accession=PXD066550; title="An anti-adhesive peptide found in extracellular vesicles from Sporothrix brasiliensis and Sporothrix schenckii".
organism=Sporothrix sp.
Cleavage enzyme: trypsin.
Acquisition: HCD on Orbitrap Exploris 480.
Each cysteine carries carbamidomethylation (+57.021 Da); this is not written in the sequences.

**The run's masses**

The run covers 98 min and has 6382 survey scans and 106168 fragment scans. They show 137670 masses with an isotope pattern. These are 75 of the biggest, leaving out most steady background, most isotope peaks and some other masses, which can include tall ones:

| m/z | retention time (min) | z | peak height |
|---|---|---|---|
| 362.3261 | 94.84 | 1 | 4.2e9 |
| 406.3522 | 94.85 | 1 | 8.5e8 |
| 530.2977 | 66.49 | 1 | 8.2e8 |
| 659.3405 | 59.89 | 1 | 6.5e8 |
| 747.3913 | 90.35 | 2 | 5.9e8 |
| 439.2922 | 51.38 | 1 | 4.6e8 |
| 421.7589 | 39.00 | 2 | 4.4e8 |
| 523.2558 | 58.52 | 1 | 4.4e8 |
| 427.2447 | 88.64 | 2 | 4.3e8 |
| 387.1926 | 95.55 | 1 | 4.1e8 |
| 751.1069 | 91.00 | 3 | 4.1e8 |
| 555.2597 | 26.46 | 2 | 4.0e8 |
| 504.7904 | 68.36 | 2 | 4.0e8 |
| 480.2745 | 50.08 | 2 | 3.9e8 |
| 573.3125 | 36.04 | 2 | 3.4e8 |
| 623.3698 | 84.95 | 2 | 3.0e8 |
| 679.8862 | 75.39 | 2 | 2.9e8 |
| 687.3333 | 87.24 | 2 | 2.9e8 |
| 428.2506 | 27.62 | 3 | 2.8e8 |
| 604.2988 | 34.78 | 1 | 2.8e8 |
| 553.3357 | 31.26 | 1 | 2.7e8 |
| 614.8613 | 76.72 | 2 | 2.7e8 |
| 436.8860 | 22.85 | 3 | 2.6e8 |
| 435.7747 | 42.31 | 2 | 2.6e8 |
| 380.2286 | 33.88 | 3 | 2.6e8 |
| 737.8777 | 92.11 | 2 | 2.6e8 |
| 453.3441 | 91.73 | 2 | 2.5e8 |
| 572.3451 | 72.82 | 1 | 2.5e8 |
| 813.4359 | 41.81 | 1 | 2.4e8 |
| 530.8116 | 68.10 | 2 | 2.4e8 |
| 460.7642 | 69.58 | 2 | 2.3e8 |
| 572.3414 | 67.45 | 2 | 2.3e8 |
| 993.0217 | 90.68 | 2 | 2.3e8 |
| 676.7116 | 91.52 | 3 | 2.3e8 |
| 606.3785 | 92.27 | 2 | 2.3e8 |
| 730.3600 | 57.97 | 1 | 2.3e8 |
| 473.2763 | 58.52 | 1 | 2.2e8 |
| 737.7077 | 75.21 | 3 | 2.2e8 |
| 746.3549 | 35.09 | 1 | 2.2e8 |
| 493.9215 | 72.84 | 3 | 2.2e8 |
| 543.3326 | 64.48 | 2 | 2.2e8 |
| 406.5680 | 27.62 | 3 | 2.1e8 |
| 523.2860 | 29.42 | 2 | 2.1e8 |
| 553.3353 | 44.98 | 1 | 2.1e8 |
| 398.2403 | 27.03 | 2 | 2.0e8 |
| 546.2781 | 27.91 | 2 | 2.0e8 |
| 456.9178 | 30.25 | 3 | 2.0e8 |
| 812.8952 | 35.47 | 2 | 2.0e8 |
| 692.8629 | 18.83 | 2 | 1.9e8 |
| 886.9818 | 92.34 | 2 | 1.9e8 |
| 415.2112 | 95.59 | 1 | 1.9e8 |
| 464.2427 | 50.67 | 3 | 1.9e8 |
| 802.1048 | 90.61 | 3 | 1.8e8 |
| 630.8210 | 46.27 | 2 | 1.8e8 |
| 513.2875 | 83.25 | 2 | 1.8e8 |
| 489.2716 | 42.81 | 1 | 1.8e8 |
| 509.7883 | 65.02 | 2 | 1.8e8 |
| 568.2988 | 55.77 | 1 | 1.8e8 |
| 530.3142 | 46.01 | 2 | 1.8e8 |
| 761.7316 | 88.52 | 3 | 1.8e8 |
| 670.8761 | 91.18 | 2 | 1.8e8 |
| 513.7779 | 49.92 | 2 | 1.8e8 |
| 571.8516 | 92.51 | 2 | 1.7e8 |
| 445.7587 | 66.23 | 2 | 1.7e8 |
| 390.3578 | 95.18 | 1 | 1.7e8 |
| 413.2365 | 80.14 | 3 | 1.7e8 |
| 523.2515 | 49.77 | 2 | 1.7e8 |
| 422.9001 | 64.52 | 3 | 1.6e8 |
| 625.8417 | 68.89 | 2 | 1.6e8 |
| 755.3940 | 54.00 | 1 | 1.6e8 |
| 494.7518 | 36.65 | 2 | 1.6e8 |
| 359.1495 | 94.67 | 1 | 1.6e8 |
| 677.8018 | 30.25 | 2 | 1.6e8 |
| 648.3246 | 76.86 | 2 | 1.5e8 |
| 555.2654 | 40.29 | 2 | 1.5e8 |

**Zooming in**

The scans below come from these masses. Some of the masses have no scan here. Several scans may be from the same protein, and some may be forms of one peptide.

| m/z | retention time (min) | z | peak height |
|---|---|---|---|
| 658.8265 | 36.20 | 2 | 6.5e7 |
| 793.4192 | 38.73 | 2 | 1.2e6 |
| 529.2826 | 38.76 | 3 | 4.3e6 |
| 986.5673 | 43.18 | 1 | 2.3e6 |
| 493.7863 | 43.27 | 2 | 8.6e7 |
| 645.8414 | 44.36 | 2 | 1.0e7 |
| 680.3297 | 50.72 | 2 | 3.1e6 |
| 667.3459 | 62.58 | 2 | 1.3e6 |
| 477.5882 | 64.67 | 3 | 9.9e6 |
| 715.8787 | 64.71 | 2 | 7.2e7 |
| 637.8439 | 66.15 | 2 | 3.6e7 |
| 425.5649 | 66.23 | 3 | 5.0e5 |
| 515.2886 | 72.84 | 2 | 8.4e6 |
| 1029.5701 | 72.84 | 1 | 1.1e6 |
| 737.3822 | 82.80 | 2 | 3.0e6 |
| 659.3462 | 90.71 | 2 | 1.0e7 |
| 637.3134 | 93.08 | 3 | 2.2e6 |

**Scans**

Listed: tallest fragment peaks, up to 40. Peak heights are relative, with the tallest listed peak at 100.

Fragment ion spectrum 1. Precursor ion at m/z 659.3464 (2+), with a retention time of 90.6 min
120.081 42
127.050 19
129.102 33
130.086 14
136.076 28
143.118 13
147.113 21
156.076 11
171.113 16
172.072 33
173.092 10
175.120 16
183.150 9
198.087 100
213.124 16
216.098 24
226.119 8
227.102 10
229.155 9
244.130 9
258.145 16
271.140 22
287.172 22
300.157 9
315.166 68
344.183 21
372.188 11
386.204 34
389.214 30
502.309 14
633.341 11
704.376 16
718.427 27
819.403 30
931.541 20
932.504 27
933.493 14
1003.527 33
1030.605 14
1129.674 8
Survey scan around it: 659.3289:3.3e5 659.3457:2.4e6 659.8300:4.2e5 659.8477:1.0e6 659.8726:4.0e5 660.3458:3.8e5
What it could be:
  [Carbamyl]-TAVALDAMLNQK [0.90]
Source protein: a variant or close relative of ATP synthase subunit alpha (ATP1, A0ABP0BDD3, Sporothrix eucalyptigena)
Fragment ions: y1-H2O (129.10); y1-NH3 (130.09); AV-CO internal (143.12); y1 (147.11); AV internal (171.11); b2-H2O (198.09); b2 (216.10); y2-NH3 (258.15); a3 (287.17); ALD internal (300.16); b3 (315.17); y3-NH3 (372.19); b4 (386.20); y3 (389.21); y5 (633.34); y6 (704.38); y7 (819.40); y9 (1003.53)

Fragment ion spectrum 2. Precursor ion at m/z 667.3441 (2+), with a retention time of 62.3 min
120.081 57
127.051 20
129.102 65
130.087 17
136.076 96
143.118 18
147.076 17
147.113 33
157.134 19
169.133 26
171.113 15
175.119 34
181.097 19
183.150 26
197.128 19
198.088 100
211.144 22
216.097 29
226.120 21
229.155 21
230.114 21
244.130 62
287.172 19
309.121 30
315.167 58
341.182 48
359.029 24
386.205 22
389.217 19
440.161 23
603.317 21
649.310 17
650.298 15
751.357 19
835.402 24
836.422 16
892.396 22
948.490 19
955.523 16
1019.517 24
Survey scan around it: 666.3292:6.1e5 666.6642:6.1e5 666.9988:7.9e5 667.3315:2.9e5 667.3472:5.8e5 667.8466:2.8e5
Relative to scan 1, this peptide measures about 16.00 Da heavier. The peaks in common include that scan's b2, b3, b4, y1 and y3. Shifted by that mass: scan 1's y7 to 835.40, y9 to 1019.52.
What it could be:
  [Carbamyl]-TAVALDAM[Oxidation]LNQK [0.90]
Source protein: a variant or close relative of ATP synthase subunit alpha (ATP1, A0ABP0BDD3, Sporothrix eucalyptigena)
Fragment ions: y1-H2O (129.10); y1-NH3 (130.09); y1 (147.11); b2-H2O (198.09); b2 (216.10); a3 (287.17); b3 (315.17); b4 (386.21); y3 (389.22); y7 (835.40); y8 (948.49); y9-CH4SO (955.52); y9 (1019.52)

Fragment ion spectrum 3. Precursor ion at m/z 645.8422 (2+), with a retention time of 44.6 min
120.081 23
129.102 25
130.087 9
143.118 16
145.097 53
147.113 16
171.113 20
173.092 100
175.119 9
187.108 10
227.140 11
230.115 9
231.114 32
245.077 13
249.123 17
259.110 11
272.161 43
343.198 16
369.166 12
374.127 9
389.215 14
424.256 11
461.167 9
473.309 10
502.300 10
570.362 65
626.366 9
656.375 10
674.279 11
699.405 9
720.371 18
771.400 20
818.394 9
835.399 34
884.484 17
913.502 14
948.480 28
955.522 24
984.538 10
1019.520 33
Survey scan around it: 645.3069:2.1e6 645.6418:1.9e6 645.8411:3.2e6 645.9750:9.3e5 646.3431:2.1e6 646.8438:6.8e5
Compared with scan 2, this peptide measures about 43.00 Da lighter. Shared peaks include scan 2's y1, y3, y7, y8 and y9. Moved by the same mass: that scan's b2 to 173.09, b3 to 272.16, b4 to 343.20.
What it could be:
  TAVALDAM[Oxidation]LNQK [0.99]
Source protein: a variant or close relative of ATP synthase subunit alpha (ATP1, A0ABP0BDD3, Sporothrix eucalyptigena)
Fragment ions: y1-H2O (129.10); y1-NH3 (130.09); AV-CO internal (143.12); a2 (145.10); y1 (147.11); AV internal (171.11); b2 (173.09); b3 (272.16); b4 (343.20); y3 (389.22); y4 (502.30); y6-CH4SO (656.38); y6 (720.37); y7-CH4SO (771.40); y7 (835.40); y8-CH4SO (884.48); y8 (948.48); y9-CH4SO (955.52); y9 (1019.52)

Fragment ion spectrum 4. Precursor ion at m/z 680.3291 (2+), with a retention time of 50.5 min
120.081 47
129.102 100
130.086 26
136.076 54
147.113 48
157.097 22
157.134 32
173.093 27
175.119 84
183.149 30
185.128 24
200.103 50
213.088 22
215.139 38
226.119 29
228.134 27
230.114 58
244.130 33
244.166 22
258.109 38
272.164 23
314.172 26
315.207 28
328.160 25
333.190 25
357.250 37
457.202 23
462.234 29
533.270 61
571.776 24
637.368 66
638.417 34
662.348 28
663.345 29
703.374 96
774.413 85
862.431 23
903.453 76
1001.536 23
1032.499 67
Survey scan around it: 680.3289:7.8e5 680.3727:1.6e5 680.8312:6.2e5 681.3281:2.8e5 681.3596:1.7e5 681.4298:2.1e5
What it could be:
  [Carbamyl]-GVQEEAGLAETGR [0.85]
Source protein: ATP synthase subunit alpha (ATP1, A0ABP0BDD3, Sporothrix eucalyptigena)
Fragment ions: y1 (175.12); b2 (200.10); EAG internal (258.11); LAE internal (314.17); b3 (328.16); y3 (333.19); b4 (457.20); y4 (462.23); y5 (533.27); y11-H2O(2+) (571.78); y7 (703.37); y8 (774.41); y9 (903.45); y10 (1032.50)

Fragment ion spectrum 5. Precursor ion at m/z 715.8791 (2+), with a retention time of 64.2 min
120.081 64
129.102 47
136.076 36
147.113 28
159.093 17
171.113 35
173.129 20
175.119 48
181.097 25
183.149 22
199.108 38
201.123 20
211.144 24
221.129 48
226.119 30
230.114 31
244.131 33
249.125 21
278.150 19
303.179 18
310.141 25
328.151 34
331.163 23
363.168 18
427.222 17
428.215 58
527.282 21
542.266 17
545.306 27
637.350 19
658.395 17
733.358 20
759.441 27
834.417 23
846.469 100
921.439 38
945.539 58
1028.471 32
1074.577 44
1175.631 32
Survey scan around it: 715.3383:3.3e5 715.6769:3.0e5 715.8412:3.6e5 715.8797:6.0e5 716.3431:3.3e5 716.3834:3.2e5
What it could be:
  ASPTEVSTILEQR [0.99]
Source protein: ATP synthase subunit alpha (ATP1, A0ABP0BDD3, Sporothrix eucalyptigena)
Fragment ions: y1 (175.12); y2 (303.18); PTE-H2O internal (310.14); PTE internal (328.15); PTEV internal (427.22); y4 (545.31); y5 (658.40); y6 (759.44); y7 (846.47); y8 (945.54); y9 (1074.58); y10 (1175.63)

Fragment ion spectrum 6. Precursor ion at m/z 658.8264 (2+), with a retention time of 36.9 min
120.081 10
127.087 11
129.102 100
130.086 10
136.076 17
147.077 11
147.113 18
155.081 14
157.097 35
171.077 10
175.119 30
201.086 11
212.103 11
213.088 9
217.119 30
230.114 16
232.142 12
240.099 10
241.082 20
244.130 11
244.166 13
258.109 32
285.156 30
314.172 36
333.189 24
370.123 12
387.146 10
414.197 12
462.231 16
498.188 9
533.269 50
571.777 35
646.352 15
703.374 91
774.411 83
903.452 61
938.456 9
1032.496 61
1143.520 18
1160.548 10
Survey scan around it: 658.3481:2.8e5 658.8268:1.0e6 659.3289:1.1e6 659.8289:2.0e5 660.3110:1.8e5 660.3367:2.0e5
Against scan 4, the neutral mass is about 43.01 Da lighter. Recurring here: scan 4's y1, y3, y4, y5, y7, y8, y9 and y10. Shifted by that mass: that scan's b2 to 157.10, b3 to 285.16, b4 to 414.20.
What it could be:
  GVQEEAGLAETGR [0.99]
Source protein: ATP synthase subunit alpha (ATP1, A0ABP0BDD3, Sporothrix eucalyptigena)
Fragment ions: a2 (129.10); b2 (157.10); y1 (175.12); EA internal (201.09); QE-CO internal (230.11); y2 (232.14); QE-H2O internal (240.10); QE internal (258.11); b3 (285.16); LAE internal (314.17); y3 (333.19); b4 (414.20); y4 (462.23); y5 (533.27); y11-H2O(2+) (571.78); y6 (646.35); y7 (703.37); y8 (774.41); y9 (903.45); y10 (1032.50); y11-NH3 (1143.52); y11 (1160.55)

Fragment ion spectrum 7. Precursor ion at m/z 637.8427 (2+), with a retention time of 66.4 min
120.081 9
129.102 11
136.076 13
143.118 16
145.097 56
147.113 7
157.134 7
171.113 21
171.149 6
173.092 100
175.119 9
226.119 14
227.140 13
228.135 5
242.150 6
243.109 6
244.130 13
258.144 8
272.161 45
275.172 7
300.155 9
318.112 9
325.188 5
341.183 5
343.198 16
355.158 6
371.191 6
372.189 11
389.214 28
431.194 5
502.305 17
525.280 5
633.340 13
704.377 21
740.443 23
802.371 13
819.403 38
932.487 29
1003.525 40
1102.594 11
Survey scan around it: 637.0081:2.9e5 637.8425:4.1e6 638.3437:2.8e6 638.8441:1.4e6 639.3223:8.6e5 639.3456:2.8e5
Relative to scan 3, this peptide measures about 16.00 Da lighter. Shared peaks include that scan's b2, b3, b4, y1 and y3. Shifted by that mass: scan 3's y6 to 704.38, y7 to 819.40, y8 to 932.49, y9 to 1003.53.
What it could be:
  TAVALDAMLNQK [0.99]
Source protein: a variant or close relative of ATP synthase subunit alpha (ATP1, A0ABP0BDD3, Sporothrix eucalyptigena)
Fragment ions: y1-H2O (129.10); AV-CO internal (143.12); a2 (145.10); y1 (147.11); AV internal (171.11); b2 (173.09); LN internal (228.14); AVA internal (242.15); NQ internal (243.11); y2-NH3 (258.14); b3 (272.16); y2 (275.17); ALD internal (300.16); DAM internal (318.11); b4-H2O (325.19); b4 (343.20); ALDA internal (371.19); y3-NH3 (372.19); y3 (389.21); LDAM internal (431.19); y5 (633.34); y6 (704.38); y7-NH3 (802.37); y7 (819.40); y8 (932.49); y9 (1003.53); y10 (1102.59)

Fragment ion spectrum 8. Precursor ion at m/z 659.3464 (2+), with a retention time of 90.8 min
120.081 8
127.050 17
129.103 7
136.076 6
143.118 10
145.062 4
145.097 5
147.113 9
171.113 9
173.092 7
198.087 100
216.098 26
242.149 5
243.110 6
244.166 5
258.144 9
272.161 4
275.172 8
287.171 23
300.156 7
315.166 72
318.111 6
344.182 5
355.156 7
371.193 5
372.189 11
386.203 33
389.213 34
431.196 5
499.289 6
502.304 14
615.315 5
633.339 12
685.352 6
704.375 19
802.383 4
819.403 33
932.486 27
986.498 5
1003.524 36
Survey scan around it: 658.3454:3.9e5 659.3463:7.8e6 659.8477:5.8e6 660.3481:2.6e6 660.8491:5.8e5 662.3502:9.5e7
The same precursor as scan 1 and at about the same time. The peaks in common include scan 1's b3, b4, y1, y3, y5, y6, y7 and y9.
What it could be:
  [Carbamyl]-TAVALDAMLNQK [0.90]
Source protein: a variant or close relative of ATP synthase subunit alpha (ATP1, A0ABP0BDD3, Sporothrix eucalyptigena)
Fragment ions: y1-H2O (129.10); AV-CO internal (143.12); b1 (145.06); y1 (147.11); AV internal (171.11); b2-H2O (198.09); b2 (216.10); AVA internal (242.15); NQ internal (243.11); y2-NH3 (258.14); y2 (275.17); a3 (287.17); ALD internal (300.16); b3 (315.17); DAM internal (318.11); y6-NH3(2+) (344.18); ALDA internal (371.19); y3-NH3 (372.19); b4 (386.20); y3 (389.21); LDAM internal (431.20); b5 (499.29); y5 (633.34); b7 (685.35); y6 (704.38); y7-NH3 (802.38); y7 (819.40); y8 (932.49); y9-NH3 (986.50); y9 (1003.52)

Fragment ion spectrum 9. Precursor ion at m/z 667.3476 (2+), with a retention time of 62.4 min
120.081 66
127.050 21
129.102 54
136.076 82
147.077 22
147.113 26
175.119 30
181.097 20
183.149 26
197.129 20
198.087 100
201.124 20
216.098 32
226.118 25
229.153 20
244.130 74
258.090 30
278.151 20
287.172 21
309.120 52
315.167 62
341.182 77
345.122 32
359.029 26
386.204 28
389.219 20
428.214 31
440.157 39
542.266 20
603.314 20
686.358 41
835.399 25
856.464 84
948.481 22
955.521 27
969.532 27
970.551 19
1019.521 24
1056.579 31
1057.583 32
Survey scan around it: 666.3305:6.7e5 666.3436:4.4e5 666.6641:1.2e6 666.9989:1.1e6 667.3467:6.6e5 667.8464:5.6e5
The same precursor as scan 2 and at about the same time. The peaks in common include scan 2's b2, b3, b4, y1, y3, y7, y8 and y9.
What it could be:
  [Carbamyl]-TAVALDAM[Oxidation]LNQK [0.90]
Source protein: a variant or close relative of ATP synthase subunit alpha (ATP1, A0ABP0BDD3, Sporothrix eucalyptigena)
Fragment ions: y1-H2O (129.10); y1 (147.11); b2-H2O (198.09); b2 (216.10); a3 (287.17); b3 (315.17); b4 (386.20); y3 (389.22); y7 (835.40); y8 (948.48); y9-CH4SO (955.52); y9 (1019.52)

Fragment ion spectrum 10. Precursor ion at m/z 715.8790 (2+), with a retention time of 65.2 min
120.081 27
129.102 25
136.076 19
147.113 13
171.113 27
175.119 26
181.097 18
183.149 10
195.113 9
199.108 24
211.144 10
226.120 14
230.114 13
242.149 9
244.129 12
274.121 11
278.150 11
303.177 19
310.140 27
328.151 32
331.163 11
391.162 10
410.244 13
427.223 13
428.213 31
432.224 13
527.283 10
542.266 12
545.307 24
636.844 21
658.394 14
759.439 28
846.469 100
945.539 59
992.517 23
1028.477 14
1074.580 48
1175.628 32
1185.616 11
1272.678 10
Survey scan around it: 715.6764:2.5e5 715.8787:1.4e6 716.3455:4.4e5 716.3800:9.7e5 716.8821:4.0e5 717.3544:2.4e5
The same precursor as scan 5. Shared peaks include scan 5's y2, y4, y5, y6, y7, y8, y9 and y10.
What it could be:
  ASPTEVSTILEQR [0.99]
Source protein: ATP synthase subunit alpha (ATP1, A0ABP0BDD3, Sporothrix eucalyptigena)
Fragment ions: PT-CO internal (171.11); y1 (175.12); PT-H2O internal (181.10); PT internal (199.11); y2 (303.18); PTE-H2O internal (310.14); PTE internal (328.15); PTEV internal (427.22); y3 (432.22); y4 (545.31); y11(2+) (636.84); y5 (658.39); y6 (759.44); y7 (846.47); y8 (945.54); y9 (1074.58); y10 (1175.63); y11 (1272.68)

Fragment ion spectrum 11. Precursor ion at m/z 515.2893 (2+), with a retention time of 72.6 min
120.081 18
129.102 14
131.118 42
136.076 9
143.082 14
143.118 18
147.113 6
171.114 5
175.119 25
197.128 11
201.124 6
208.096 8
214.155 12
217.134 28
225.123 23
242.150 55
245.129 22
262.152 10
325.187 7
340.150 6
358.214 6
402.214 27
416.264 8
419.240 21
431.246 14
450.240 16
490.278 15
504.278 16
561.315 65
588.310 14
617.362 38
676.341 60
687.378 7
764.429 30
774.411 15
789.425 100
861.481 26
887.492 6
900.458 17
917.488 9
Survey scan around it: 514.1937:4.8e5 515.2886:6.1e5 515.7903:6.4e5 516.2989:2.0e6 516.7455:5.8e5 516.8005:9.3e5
What it could be:
  [Carbamyl]-VLSVGDGIAR [0.40]
Source protein: ATP synthase subunit alpha (ATP1, A0ABP0BDD3, Sporothrix eucalyptigena), if the peptide is right
Fragment ions: b1 (143.08); y1 (175.12); b3-H2O (325.19); y4 (416.26); y6 (588.31); y7 (687.38); y8 (774.41); y9 (887.49)

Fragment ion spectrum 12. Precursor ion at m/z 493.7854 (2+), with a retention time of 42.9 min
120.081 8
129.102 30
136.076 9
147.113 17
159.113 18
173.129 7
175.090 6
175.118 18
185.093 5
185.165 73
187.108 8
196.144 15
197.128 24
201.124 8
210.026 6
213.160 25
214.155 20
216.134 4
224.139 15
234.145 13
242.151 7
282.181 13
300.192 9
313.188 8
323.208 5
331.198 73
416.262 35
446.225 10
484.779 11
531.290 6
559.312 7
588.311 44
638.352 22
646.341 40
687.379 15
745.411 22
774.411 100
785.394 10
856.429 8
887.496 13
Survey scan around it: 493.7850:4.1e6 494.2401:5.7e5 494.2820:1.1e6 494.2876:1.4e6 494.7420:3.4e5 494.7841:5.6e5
What it could be:
  VLSVGDGIAR [0.99]
Source protein: ATP synthase subunit alpha (ATP1, A0ABP0BDD3, Sporothrix eucalyptigena)
Fragment ions: SV-CO internal (159.11); LS-CO internal (173.13); y1 (175.12); a2 (185.17); SV internal (187.11); LS internal (201.12); b2 (213.16); GIA internal (242.15); b3-H2O (282.18); b3 (300.19); y4 (416.26); precursor-H2O(2+) (484.78); y5 (531.29); y6 (588.31); y7 (687.38); y8 (774.41); y9 (887.50)

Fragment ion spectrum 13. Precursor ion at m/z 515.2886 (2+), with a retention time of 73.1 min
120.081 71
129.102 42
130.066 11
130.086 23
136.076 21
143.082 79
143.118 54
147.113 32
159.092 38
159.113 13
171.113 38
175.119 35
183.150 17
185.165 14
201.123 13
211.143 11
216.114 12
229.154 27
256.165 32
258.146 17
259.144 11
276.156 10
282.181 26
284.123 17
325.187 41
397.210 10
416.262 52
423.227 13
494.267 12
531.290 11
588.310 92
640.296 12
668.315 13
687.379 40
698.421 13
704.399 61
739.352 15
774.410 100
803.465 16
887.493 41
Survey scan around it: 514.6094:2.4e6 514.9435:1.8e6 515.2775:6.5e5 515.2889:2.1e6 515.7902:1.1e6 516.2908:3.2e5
Relative to scan 12, this peptide measures about 43.01 Da heavier. Shared peaks include scan 12's y1, y4, y5, y6, y7, y8 and y9. Moved by the same mass: scan 12's b2 to 256.17.
What it could be:
  [Carbamyl]-VLSVGDGIAR [0.90]
Source protein: ATP synthase subunit alpha (ATP1, A0ABP0BDD3, Sporothrix eucalyptigena)
Fragment ions: b1 (143.08); GI-CO internal (143.12); GI internal (171.11); y1 (175.12); LS internal (201.12); b2 (256.17); b3-H2O (325.19); y4 (416.26); y5 (531.29); y6 (588.31); y7 (687.38); y8 (774.41); y9 (887.49)

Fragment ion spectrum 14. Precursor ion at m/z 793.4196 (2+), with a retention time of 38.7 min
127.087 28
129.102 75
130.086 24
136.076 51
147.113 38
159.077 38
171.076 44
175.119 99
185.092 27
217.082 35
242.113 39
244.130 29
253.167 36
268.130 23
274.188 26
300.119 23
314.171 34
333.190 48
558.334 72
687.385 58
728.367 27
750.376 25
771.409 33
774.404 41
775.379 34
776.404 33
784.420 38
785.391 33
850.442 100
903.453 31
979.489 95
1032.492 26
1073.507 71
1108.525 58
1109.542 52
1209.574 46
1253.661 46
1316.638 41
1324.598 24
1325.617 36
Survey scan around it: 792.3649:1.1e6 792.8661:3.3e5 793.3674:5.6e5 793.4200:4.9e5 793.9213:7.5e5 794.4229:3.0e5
Compared with scan 6, this peptide measures about 269.19 Da heavier. The peaks in common include scan 6's y1, y3, y8, y9 and y10.
What it could be:
  IRGVQEEAGLAETGR [0.90]
Source protein: ATP synthase subunit alpha (ATP1, A0ABP0BDD3, Sporothrix eucalyptigena)
Fragment ions: y1 (175.12); b2-NH3 (253.17); LAE internal (314.17); y3 (333.19); y14-NH3(2+) (728.37); y8 (774.40); precursor-H2O(2+) (784.42); y9 (903.45); y10 (1032.49); b12 (1253.66); y13 (1316.64)

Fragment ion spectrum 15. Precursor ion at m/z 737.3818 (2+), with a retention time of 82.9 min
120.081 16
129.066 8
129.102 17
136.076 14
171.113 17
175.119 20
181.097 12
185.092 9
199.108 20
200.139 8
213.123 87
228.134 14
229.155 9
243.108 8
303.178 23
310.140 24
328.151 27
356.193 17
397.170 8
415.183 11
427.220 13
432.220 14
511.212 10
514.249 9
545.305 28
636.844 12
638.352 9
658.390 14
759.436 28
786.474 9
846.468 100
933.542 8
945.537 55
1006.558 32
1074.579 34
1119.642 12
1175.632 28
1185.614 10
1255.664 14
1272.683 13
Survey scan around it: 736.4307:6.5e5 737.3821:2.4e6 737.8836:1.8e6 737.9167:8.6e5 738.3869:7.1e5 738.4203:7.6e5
Compared with scan 5, the neutral mass is about 43.01 Da heavier. Recurring here: scan 5's y2, y4, y5, y6, y7, y8, y9 and y10.
What it could be:
  [Carbamyl]-ASPTEVSTILEQR [0.85]
Source protein: ATP synthase subunit alpha (ATP1, A0ABP0BDD3, Sporothrix eucalyptigena)
Fragment ions: PT-CO internal (171.11); y1 (175.12); PT-H2O internal (181.10); SP internal (185.09); PT internal (199.11); y2 (303.18); PTE-H2O internal (310.14); PTE internal (328.15); SPTE internal (415.18); PTEV internal (427.22); y3 (432.22); b5-H2O (511.21); PTEVS internal (514.25); y4 (545.31); y11(2+) (636.84); y5 (658.39); y6 (759.44); y7 (846.47); y8 (945.54); y9 (1074.58); y10 (1175.63); y11-NH3 (1255.66); y11 (1272.68)

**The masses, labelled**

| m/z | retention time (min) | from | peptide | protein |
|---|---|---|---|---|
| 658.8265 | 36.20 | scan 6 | GVQEEAGLAETGR | ATP1 |
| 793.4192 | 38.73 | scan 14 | IRGVQEEAGLAETGR | ATP1 |
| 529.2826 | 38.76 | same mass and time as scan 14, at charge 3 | IRGVQEEAGLAETGR | ATP1 |
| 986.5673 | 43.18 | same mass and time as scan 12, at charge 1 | VLSVGDGIAR | ATP1 |
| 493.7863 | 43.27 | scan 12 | VLSVGDGIAR | ATP1 |
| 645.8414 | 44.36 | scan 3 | TAVALDAM[Oxidation]LNQK | a variant or close relative of ATP1 |
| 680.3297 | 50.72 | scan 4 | [Carbamyl]-GVQEEAGLAETGR | ATP1 |
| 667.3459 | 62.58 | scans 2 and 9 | [Carbamyl]-TAVALDAM[Oxidation]LNQK | a variant or close relative of ATP1 |
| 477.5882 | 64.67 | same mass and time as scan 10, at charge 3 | ASPTEVSTILEQR | ATP1 |
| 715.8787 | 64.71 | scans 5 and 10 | ASPTEVSTILEQR | ATP1 |
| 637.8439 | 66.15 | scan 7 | TAVALDAMLNQK | a variant or close relative of ATP1 |
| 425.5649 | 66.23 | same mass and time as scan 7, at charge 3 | TAVALDAMLNQK | a variant or close relative of ATP1 |
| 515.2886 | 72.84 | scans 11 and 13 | [Carbamyl]-VLSVGDGIAR | ATP1 |
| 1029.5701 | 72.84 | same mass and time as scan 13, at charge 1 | [Carbamyl]-VLSVGDGIAR | ATP1 |
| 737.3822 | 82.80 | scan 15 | [Carbamyl]-ASPTEVSTILEQR | ATP1 |
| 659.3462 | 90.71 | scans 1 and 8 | [Carbamyl]-TAVALDAMLNQK | a variant or close relative of ATP1 |
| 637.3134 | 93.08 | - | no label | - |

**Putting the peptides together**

- Scans 1, 2, 3, 4, 5, 6, 7, 8, 9, 10, 12, 13, 14 and 15: 5 peptides of ATP synthase subunit alpha (ATP1, A0ABP0BDD3, Sporothrix eucalyptigena) or of its close relatives. Scan 11 may belong here too.